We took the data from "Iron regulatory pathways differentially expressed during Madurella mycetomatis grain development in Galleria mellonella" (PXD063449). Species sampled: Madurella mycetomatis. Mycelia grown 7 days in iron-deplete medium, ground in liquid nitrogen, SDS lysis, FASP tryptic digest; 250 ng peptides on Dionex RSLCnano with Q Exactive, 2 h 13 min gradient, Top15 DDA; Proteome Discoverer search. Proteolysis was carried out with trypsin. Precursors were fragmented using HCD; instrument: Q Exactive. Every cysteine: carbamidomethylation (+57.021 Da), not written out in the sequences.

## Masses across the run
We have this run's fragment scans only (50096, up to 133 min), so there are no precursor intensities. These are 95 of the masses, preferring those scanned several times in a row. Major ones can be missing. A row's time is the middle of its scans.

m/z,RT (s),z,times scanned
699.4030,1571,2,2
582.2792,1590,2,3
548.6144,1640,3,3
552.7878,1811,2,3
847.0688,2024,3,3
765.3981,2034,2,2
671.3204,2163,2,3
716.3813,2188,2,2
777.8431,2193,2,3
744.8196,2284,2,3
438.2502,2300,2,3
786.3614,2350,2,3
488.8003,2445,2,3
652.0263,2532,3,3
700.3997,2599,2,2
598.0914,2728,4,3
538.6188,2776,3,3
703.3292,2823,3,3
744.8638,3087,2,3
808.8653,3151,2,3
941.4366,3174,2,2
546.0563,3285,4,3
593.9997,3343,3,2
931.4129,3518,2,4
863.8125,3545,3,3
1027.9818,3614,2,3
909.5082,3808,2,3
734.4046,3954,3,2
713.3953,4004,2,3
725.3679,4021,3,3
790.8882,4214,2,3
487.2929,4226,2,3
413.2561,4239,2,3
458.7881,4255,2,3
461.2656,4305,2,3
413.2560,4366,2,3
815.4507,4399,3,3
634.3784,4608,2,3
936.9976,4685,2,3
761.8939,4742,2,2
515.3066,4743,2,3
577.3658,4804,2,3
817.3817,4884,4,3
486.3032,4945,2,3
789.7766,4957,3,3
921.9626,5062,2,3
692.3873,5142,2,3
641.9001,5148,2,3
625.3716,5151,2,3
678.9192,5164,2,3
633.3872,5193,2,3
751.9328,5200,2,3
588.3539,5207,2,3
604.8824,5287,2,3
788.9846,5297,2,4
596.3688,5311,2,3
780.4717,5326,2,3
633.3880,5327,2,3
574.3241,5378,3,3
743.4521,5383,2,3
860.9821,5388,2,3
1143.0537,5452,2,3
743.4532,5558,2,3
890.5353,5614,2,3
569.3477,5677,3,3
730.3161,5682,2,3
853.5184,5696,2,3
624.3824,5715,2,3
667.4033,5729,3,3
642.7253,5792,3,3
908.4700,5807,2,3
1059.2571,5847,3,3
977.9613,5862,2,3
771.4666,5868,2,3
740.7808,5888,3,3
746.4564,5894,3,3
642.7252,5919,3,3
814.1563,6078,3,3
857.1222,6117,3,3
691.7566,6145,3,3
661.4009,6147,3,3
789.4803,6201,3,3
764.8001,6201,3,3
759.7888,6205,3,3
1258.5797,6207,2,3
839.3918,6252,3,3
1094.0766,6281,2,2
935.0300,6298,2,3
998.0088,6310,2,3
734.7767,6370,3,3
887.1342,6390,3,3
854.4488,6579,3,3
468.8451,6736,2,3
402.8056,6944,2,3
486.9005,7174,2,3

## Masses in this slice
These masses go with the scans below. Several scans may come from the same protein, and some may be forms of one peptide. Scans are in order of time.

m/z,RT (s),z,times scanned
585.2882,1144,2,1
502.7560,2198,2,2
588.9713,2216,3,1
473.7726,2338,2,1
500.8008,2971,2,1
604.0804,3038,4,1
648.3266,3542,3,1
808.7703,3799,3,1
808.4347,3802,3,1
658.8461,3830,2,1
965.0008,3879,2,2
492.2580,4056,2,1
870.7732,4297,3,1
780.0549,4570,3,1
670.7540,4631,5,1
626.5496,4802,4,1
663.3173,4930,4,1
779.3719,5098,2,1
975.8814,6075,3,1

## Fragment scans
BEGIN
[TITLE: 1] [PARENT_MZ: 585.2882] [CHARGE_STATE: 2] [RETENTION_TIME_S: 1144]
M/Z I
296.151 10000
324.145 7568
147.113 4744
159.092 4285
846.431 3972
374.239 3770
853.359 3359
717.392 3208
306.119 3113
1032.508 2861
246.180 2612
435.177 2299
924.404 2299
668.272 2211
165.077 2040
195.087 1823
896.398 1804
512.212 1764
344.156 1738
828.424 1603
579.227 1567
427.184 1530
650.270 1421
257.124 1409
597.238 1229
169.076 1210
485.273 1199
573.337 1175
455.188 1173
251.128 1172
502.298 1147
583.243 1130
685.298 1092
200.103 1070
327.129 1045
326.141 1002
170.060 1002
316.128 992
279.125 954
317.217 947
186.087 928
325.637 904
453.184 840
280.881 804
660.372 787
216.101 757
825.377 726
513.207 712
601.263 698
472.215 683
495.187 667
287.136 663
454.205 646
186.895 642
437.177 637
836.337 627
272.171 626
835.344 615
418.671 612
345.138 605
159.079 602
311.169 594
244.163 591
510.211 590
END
Fragment matches: 147.113 -> y1, 246.180 -> y2, 317.217 -> y3, 374.239 -> y4, 502.298 -> y5, 573.337 -> y6, 660.372 -> y7, 717.392 -> y8, 846.431 -> y9, 1032.508 -> y10, 324.145 -> b2, 453.184 -> b3, 510.211 -> b4, 597.238 -> b5, 668.272 -> b6, 853.359 -> b8, 427.184 -> b8²⁺, 924.404 -> b9, 485.273 -> y5-NH3, 828.424 -> y9-H2O, 435.177 -> b3-H2O, 579.227 -> b5-H2O, 650.270 -> b6-H2O, 325.637 -> b6-H2O²⁺, 835.344 -> b8-H2O, 836.337 -> b8-NH3, 418.671 -> b8-NH3²⁺, 296.151 -> a2, 896.398 -> a9, 186.087 -> int. QG, 200.103 -> int. AQ, 257.124 -> int. AQG, 287.136 -> int. SAQ, 316.128 -> int. WE, 344.156 -> int. GSAQ, 345.138 -> int. EGSA, 159.092 -> imm. W
What it could be:
1. HWEGSAQGAVK | high, 99%

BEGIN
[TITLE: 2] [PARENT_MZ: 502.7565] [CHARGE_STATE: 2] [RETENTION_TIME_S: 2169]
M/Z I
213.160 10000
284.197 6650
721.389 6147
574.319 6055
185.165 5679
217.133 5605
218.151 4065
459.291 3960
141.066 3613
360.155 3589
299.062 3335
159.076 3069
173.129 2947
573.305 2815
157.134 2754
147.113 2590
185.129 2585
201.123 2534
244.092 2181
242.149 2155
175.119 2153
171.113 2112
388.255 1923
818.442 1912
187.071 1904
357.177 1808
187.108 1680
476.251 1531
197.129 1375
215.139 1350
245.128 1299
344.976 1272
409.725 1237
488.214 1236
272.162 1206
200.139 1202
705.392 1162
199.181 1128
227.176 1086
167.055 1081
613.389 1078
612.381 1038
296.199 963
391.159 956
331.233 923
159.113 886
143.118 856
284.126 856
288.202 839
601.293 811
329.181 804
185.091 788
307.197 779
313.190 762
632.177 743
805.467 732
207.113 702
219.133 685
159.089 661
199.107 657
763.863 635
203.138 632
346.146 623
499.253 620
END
Fragment matches: 147.113 -> y1, 218.151 -> y2, 331.233 -> y3, 388.255 -> y4, 459.291 -> y5, 574.319 -> y6, 721.389 -> y7, 818.442 -> y8, 409.725 -> y8²⁺, 187.071 -> b2, 284.126 -> b3, 200.139 -> y2-H2O, 201.123 -> y2-NH3, 159.076 -> a2, 242.149 -> int. AGL, 244.092 -> int. DAG, 357.177 -> int. DAGL, 360.155 -> int. DPF, 391.159 -> int. FDAG, 488.214 -> int. PFDAG, 601.293 -> int. PFDAGL
What it could be:
1. ADPFDAGLAK | high, 99%

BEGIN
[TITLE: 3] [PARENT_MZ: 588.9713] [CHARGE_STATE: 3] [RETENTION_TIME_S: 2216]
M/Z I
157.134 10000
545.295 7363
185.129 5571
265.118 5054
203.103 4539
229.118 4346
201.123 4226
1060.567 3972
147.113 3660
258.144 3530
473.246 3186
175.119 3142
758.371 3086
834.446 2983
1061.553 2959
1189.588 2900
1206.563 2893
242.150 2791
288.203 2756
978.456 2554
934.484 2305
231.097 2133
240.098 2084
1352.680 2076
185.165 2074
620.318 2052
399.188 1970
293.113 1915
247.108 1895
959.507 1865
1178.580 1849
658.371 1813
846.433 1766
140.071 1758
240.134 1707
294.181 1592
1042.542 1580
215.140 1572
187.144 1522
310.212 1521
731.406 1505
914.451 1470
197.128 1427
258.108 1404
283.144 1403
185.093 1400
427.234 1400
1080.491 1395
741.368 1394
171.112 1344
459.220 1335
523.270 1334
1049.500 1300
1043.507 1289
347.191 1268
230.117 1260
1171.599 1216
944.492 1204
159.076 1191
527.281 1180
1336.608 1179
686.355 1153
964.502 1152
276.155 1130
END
Fragment matches: 147.113 -> y1, 276.155 -> y2, 731.406 -> y6, 846.433 -> y7, 959.507 -> y8, 1060.567 -> y9, 1189.588 -> y10, 1352.680 -> y11, 741.368 -> y12²⁺, 185.129 -> b2, 258.144 -> y2-H2O, 1042.542 -> y9-H2O, 1171.599 -> y10-H2O, 157.134 -> a2
What it could be:
1. ALVEYETLDRAEVEK | high, 99%

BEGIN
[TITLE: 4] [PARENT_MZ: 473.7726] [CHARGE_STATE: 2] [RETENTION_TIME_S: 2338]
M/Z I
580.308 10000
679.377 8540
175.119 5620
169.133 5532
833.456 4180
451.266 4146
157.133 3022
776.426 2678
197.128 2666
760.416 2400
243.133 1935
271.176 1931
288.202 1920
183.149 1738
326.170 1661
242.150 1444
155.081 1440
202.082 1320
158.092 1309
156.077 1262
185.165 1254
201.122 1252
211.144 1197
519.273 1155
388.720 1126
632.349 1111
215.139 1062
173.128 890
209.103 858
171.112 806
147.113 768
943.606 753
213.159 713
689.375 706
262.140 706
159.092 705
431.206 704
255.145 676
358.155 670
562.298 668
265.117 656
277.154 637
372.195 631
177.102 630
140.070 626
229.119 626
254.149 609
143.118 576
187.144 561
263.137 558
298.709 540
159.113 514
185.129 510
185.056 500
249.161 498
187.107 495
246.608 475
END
Fragment matches: 175.119 -> y1, 288.202 -> y2, 451.266 -> y3, 580.308 -> y4, 679.377 -> y5, 776.426 -> y6, 388.720 -> y6²⁺, 833.456 -> y7, 171.112 -> b2, 158.092 -> y1-NH3, 271.176 -> y2-NH3, 562.298 -> y4-H2O, 143.118 -> a2, 155.081 -> int. GP, 169.133 -> int. PV-CO, 197.128 -> int. PV, 201.122 -> int. VE-CO, 229.119 -> int. VE, 249.161 -> int. YL-CO, 254.149 -> int. GPV, 277.154 -> int. YL, 326.170 -> int. PVE
What it could be:
1. LGPVEYLR | high, 99%

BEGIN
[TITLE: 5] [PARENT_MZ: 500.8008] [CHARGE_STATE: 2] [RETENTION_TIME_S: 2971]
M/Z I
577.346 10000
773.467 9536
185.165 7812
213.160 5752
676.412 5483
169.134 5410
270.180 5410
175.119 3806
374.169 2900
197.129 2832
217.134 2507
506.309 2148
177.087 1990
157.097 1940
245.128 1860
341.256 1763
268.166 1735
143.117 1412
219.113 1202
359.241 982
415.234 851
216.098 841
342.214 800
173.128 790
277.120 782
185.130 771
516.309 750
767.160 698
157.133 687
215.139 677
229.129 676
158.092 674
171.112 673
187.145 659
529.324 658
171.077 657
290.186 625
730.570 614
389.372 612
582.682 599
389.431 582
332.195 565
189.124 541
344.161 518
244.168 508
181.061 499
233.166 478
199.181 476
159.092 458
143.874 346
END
Fragment matches: 175.119 -> y1, 359.241 -> y3, 506.309 -> y4, 577.346 -> y5, 676.412 -> y6, 773.467 -> y7, 158.092 -> y1-NH3, 229.129 -> y2-NH3, 342.214 -> y3-NH3, 268.166 -> int. PVA, 332.195 -> int. AFL, 415.234 -> int. PVAF
What it could be:
1. AGVPVAFLAR | high, 99%

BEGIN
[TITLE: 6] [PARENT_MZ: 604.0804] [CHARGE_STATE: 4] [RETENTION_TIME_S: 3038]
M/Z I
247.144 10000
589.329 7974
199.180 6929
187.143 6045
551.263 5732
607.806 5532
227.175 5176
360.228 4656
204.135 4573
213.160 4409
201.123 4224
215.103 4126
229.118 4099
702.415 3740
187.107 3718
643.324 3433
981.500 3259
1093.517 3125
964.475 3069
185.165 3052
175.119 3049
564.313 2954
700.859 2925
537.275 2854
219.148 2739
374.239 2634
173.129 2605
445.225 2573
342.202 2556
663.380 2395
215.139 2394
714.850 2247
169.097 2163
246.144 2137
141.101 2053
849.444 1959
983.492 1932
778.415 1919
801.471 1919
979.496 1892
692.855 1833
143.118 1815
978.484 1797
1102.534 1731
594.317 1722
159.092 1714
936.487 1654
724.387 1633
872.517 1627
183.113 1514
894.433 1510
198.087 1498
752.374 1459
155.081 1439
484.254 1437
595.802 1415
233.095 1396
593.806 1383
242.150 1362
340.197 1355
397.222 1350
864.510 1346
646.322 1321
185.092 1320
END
Fragment matches: 204.135 -> y2, 374.239 -> y4, 589.329 -> y7, 702.415 -> y8, 801.471 -> y9, 872.517 -> y10, 215.103 -> b2, 646.322 -> b11²⁺, 714.850 -> b12²⁺, 187.107 -> a2
What it could be:
1. VDLPDHFDRPVHIAVIGGTGLGK | fairly high, 90%

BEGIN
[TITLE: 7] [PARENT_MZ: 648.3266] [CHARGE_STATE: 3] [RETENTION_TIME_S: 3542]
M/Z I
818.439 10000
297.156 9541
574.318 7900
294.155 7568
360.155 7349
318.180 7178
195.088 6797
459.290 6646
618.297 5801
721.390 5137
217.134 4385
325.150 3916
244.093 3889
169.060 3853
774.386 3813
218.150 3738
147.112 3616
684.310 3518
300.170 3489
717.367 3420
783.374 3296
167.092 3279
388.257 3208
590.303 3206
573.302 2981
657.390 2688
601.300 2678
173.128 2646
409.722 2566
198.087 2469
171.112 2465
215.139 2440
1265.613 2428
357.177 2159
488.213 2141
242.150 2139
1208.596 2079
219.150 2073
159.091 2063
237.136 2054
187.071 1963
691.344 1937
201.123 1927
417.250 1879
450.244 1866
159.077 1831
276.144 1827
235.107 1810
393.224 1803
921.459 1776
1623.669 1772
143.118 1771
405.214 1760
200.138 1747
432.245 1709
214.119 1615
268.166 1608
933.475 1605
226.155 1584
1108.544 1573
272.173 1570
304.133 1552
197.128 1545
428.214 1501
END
Relative to scan 2, the neutral mass is about 938.46 Da heavier. The peaks in common include that scan's y1, y2, y4, y5, y6, y7, y8 and y8²⁺.
Fragment matches: 147.112 -> y1, 218.150 -> y2, 388.257 -> y4, 459.290 -> y5, 574.318 -> y6, 721.390 -> y7, 818.439 -> y8, 409.722 -> y8²⁺, 933.475 -> y9, 1208.596 -> y12, 187.071 -> b2, 244.093 -> b3, 200.138 -> y2-H2O, 201.123 -> y2-NH3, 169.060 -> b2-H2O, 325.150 -> b4-H2O, 618.297 -> b7-H2O, 717.367 -> b8-H2O, 774.386 -> b9-H2O, 921.459 -> b10-H2O, 159.077 -> a2, 214.119 -> int. GGV, 242.150 -> int. AGL, 294.155 -> int. VGH, 357.177 -> int. DAGL, 360.155 -> int. DPF, 393.224 -> int. VVGH, 488.213 -> int. PFDAG, 601.300 -> int. PFDAGL
What it could be:
1. EGGVVGHVGFADPFDAGLAK | high, 99%

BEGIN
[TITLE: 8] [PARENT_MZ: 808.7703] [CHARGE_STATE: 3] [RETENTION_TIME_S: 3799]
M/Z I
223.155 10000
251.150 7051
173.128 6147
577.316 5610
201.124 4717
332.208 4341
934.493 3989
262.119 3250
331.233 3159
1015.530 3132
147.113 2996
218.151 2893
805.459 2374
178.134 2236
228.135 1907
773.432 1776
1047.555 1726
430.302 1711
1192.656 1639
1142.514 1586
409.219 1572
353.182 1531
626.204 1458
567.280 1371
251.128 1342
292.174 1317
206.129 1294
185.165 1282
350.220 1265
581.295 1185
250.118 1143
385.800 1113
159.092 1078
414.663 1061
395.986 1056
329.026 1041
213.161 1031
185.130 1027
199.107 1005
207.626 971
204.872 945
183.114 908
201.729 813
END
Fragment matches: 147.113 -> y1, 218.151 -> y2, 331.233 -> y3, 430.302 -> y4, 251.150 -> b2, 350.220 -> b3, 805.459 -> b8, 934.493 -> b9, 201.124 -> y2-NH3, 332.208 -> b3-H2O, 223.155 -> a2, 185.130 -> int. LA, 185.165 -> int. LV-CO, 213.161 -> int. LV, 228.135 -> int. VGA
What it could be:
1. HLVGAVLDELCKQENSSLVLAK at M+1 | fairly high, 90%

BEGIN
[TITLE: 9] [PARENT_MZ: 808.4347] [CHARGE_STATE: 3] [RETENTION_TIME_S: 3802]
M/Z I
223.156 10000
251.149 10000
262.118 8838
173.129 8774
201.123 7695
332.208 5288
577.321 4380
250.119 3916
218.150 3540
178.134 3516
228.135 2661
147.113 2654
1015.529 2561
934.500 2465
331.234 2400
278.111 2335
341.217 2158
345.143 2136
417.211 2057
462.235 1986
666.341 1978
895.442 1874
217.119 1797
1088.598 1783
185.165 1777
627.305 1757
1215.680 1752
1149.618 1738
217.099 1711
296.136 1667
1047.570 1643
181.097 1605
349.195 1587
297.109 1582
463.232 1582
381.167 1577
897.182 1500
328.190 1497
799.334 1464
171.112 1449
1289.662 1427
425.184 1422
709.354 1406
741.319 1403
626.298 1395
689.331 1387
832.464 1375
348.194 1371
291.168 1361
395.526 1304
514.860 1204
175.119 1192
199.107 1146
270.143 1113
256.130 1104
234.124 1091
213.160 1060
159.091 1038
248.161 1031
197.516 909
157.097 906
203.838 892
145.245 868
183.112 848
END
Fragment matches: 147.113 -> y1, 218.150 -> y2, 331.234 -> y3, 1088.598 -> y10, 251.149 -> b2, 934.500 -> b9, 1047.570 -> b10, 201.123 -> y2-NH3, 332.208 -> b3-H2O, 223.156 -> a2, 228.135 -> int. VGA, 341.217 -> int. LVGA
What it could be:
1. HLVGAVLDELCKQENSSLVLAK | medium, 75%
2. something unlisted | very low, 25%

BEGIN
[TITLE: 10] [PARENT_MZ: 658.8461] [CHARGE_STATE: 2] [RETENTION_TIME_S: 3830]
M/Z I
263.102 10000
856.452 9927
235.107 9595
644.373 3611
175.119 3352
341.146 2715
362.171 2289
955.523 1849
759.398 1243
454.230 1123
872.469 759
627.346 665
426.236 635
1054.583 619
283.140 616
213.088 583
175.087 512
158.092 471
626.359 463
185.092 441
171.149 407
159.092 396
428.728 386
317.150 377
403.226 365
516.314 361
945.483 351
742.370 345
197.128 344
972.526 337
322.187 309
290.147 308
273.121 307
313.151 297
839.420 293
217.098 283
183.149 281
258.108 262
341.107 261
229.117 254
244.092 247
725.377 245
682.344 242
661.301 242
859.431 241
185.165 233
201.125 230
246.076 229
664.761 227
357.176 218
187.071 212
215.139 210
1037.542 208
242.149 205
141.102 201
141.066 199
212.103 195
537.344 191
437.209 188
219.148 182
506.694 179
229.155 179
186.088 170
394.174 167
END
Fragment matches: 175.119 -> y1, 290.147 -> y2, 403.226 -> y3, 516.314 -> y4, 644.373 -> y5, 759.398 -> y6, 856.452 -> y7, 428.728 -> y7²⁺, 955.523 -> y8, 1054.583 -> y9, 263.102 -> b2, 362.171 -> b3, 158.092 -> y1-NH3, 273.121 -> y2-NH3, 626.359 -> y5-H2O, 627.346 -> y5-NH3, 742.370 -> y6-NH3, 839.420 -> y7-NH3, 235.107 -> a2, 185.092 -> int. PD-CO, 197.128 -> int. VP, 201.125 -> int. ID-CO, 213.088 -> int. PD, 229.117 -> int. ID, 242.149 -> int. QI, 244.092 -> int. DQ, 341.146 -> int. PDQ, 357.176 -> int. DQI, 454.230 -> int. PDQI, 682.344 -> int. PDQIID
What it could be:
1. DFVVPDQIIDR | high, 99%

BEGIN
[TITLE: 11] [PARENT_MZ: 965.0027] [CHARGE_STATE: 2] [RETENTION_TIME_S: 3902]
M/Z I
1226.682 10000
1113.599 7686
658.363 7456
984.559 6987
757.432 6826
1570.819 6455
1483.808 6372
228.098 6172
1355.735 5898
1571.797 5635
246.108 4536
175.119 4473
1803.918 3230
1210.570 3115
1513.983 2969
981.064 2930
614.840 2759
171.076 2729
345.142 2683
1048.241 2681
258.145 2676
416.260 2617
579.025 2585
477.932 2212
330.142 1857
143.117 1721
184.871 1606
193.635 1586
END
Fragment matches: 175.119 -> y1, 416.260 -> y4, 658.363 -> y6, 757.432 -> y7, 984.559 -> y9, 1113.599 -> y10, 1226.682 -> y11, 1355.735 -> y12, 1570.819 -> y15, 246.108 -> b3, 171.076 -> b2-H2O, 228.098 -> b3-H2O, 258.145 -> int. SGL, 345.142 -> int. SGAE
What it could be:
1. TSGLSGAELENIVNQAAVR | high, 99%

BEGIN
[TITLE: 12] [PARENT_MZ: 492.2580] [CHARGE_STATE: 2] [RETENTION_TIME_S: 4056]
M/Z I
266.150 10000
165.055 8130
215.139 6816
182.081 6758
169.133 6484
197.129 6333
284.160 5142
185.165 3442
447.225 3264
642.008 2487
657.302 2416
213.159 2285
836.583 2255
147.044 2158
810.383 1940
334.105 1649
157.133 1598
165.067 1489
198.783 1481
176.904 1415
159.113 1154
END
Fragment matches: none
What it could be: unidentified

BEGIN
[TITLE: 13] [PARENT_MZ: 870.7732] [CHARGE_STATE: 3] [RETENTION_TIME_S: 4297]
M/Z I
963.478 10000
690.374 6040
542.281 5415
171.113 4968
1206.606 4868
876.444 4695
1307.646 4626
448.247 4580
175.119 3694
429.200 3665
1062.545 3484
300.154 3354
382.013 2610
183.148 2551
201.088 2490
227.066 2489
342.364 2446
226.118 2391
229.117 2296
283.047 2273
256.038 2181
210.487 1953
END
Fragment matches: 175.119 -> y1, 448.247 -> y4, 690.374 -> y6, 876.444 -> y8, 963.478 -> y9, 1062.545 -> y10, 1206.606 -> y12, 1307.646 -> y13, 171.113 -> b2, 300.154 -> b3, 429.200 -> b4, 542.281 -> b5, 201.088 -> int. AE, 229.117 -> int. DL
What it could be:
1. VAEEIVYGNDLVTSGVSADLETATR at M+1 | high, 98%

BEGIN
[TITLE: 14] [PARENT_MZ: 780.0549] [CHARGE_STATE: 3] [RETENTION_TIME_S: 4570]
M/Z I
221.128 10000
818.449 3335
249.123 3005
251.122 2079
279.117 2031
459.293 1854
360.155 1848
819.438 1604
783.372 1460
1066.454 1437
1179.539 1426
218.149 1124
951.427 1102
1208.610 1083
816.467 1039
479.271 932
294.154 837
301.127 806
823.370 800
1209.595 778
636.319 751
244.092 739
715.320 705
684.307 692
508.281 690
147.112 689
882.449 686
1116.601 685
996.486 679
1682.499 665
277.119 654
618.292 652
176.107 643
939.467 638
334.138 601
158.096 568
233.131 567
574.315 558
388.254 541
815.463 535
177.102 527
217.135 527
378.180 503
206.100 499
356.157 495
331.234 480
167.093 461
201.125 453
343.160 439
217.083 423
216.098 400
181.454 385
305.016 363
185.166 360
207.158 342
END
Against scan 7, this peptide measures about 395.18 Da heavier. Shared peaks include that scan's y1, y2, y4, y5, y6, y8 and y12.
Fragment matches: 147.112 -> y1, 218.149 -> y2, 331.234 -> y3, 388.254 -> y4, 459.293 -> y5, 574.315 -> y6, 818.449 -> y8, 1208.610 -> y12, 249.123 -> b2, 201.125 -> y2-NH3, 378.180 -> b3-H2O, 221.128 -> a2, 244.092 -> int. EGG, 277.119 -> int. FE, 294.154 -> int. VGH, 334.138 -> int. FEG, 343.160 -> int. EGGV, 360.155 -> int. DPF
What it could be:
1. TFFEGGVVGHVGFADPFDAGLAK | fairly high, 90%

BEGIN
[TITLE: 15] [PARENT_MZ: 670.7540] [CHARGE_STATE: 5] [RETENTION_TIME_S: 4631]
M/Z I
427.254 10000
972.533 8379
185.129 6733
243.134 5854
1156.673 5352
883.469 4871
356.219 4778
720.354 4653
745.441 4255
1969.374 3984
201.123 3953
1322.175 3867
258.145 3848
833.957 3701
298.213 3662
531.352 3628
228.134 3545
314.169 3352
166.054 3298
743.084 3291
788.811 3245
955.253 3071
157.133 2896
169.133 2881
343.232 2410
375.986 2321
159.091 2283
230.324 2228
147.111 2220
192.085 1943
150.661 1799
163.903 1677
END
Fragment matches: none
What it could be: none found

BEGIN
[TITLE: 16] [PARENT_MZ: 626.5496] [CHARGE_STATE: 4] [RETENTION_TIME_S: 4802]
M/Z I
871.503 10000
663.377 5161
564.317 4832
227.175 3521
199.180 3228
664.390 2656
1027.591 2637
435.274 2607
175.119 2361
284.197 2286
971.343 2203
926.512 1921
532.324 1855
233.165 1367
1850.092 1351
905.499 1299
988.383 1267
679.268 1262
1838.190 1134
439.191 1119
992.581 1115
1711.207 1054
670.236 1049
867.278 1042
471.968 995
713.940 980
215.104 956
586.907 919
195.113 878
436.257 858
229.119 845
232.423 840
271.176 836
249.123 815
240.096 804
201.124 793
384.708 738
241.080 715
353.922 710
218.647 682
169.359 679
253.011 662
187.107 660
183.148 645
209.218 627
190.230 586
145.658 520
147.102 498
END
Fragment matches: 175.119 -> y1, 435.274 -> y3, 564.317 -> y4, 663.377 -> y5, 905.499 -> y7, 439.191 -> b4, 971.343 -> b9, 679.268 -> b12²⁺, 271.176 -> y2-NH3
What it could be:
1. SDVHGCDEAKEELQELVEFLR | fairly high, 90%

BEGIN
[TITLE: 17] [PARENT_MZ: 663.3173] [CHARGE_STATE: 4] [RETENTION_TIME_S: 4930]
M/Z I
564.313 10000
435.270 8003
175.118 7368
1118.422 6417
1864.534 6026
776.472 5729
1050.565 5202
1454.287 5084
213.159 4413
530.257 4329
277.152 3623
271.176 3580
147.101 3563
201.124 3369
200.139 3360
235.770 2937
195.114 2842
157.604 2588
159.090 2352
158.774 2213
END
Relative to scan 16, this peptide measures about 147.07 Da heavier. Shared peaks include that scan's y1, y3 and y4. Moved by the same mass: that scan's b9 to 1118.422 (b10 here).
Fragment matches: 175.118 -> y1, 435.270 -> y3, 564.313 -> y4, 776.472 -> y6, 1118.422 -> b10, 271.176 -> y2-NH3, 200.139 -> int. AK, 213.159 -> int. LV
What it could be:
1. FSDVHGCDEAKEELQELVEFLR | low, 60%
2. something unlisted | low, 40%

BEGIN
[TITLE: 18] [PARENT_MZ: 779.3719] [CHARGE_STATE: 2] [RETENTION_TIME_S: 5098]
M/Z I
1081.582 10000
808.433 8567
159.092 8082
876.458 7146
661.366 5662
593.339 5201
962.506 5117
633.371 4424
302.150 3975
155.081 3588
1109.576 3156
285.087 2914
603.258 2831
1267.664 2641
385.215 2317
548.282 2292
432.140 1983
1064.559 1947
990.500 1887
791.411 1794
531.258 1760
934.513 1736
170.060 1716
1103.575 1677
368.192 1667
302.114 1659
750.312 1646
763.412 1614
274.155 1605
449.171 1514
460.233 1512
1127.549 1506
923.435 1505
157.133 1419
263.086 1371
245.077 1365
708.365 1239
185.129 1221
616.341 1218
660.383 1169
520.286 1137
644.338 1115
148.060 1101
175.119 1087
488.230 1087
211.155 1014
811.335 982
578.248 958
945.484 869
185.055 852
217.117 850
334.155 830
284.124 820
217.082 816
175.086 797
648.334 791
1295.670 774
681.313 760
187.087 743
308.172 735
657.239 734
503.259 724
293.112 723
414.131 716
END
Fragment matches: 148.060 -> y1, 263.086 -> y2, 449.171 -> y3, 750.312 -> y6, 385.215 -> b3, 548.282 -> b4, 661.366 -> b5, 808.433 -> b6, 962.506 -> b8, 1109.576 -> b9, 1295.670 -> b10, 648.334 -> b10²⁺, 245.077 -> y2-H2O, 368.192 -> b3-NH3, 531.258 -> b4-NH3, 644.338 -> b5-NH3, 791.411 -> b6-NH3, 945.484 -> b8-NH3, 520.286 -> a4, 633.371 -> a5, 934.513 -> a8, 1081.582 -> a9, 1267.664 -> a10, 302.150 -> int. FPG, 488.230 -> int. PGFW, 603.258 -> int. PGFWD, 159.092 -> imm. W
What it could be:
1. RVEYLFPGFWDE | high, 99%

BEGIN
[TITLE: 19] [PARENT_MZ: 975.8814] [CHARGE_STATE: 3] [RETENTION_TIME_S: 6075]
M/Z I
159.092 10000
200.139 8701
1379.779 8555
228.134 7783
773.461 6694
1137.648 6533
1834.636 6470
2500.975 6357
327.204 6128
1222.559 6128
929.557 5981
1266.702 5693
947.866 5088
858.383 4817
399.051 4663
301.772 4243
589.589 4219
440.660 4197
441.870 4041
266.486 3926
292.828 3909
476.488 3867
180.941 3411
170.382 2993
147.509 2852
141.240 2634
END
Fragment matches: 773.461 -> y7, 929.557 -> y9, 1137.648 -> y11, 1266.702 -> y12, 1379.779 -> y13, 228.134 -> b2, 327.204 -> b3, 200.139 -> a2, 159.092 -> imm. W
What it could be:
1. NLVTPWGAPSSPILILEHAGVPVAFLAR | fairly high, 90%

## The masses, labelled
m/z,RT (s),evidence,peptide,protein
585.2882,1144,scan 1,HWEGSAQGAVK,S-methyl-5'-thioadenosine phosphorylase (A0A150ASM9)
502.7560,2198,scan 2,ADPFDAGLAK,S-methyl-5'-thioadenosine phosphorylase (A0A150ASM9)
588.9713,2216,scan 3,ALVEYETLDRAEVEK,Mitochondrial inner membrane i-AAA protease supercomplex subunit YME1 (A0A175W0X4)
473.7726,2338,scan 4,LGPVEYLR,Mitochondrial inner membrane i-AAA protease supercomplex subunit YME1 (A0A175W0X4)
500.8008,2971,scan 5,AGVPVAFLAR,S-methyl-5'-thioadenosine phosphorylase (A0A150ASM9)
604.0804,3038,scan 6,VDLPDHFDRPVHIAVIGGTGLGK,S-methyl-5'-thioadenosine phosphorylase (A0A150ASM9)
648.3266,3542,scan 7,EGGVVGHVGFADPFDAGLAK,S-methyl-5'-thioadenosine phosphorylase (A0A150ASM9)
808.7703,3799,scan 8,HLVGAVLDELCKQENSSLVLAK at M+1,S-methyl-5'-thioadenosine phosphorylase (A0A150ASM9)
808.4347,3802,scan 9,HLVGAVLDELCKQENSSLVLAK (uncertain),"S-methyl-5'-thioadenosine phosphorylase (A0A150ASM9), if the peptide is right"
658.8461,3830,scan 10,DFVVPDQIIDR,S-methyl-5'-thioadenosine phosphorylase (A0A150ASM9)
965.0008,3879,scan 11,TSGLSGAELENIVNQAAVR,Mitochondrial inner membrane i-AAA protease supercomplex subunit YME1 (A0A175W0X4)
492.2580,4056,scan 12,no label,-
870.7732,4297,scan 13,VAEEIVYGNDLVTSGVSADLETATR at M+1,Mitochondrial inner membrane i-AAA protease supercomplex subunit YME1 (A0A175W0X4)
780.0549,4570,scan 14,TFFEGGVVGHVGFADPFDAGLAK,S-methyl-5'-thioadenosine phosphorylase (A0A150ASM9)
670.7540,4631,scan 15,no label,-
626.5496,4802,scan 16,SDVHGCDEAKEELQELVEFLR,Mitochondrial inner membrane i-AAA protease supercomplex subunit YME1 (A0A175W0X4)
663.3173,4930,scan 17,FSDVHGCDEAKEELQELVEFLR (uncertain),"Mitochondrial inner membrane i-AAA protease supercomplex subunit YME1 (A0A175W0X4), if the peptide is right"
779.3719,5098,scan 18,RVEYLFPGFWDE,S-methyl-5'-thioadenosine phosphorylase (A0A150ASM9)
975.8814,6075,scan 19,NLVTPWGAPSSPILILEHAGVPVAFLAR,S-methyl-5'-thioadenosine phosphorylase (A0A150ASM9)

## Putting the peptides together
- Scans 1, 2, 5, 6, 7, 8, 10, 14, 18 and 19: 10 peptides of S-methyl-5'-thioadenosine phosphorylase (MMYC01_200030, A0A150ASM9). These scans cover residues 3-25, 36-63, 109-119, 127-149, 250-282 and 297-308 of its 308 residues. Scan 9 may belong here too.
- Scans 3, 4, 11, 13 and 16: 5 peptides of Mitochondrial inner membrane i-AAA protease supercomplex subunit YME1 (MMYC01_207680, A0A175W0X4). These scans cover residues 370-390, 568-586, 690-714, 729-736 and 781-795 of its 867 residues. Scan 17 may belong here too.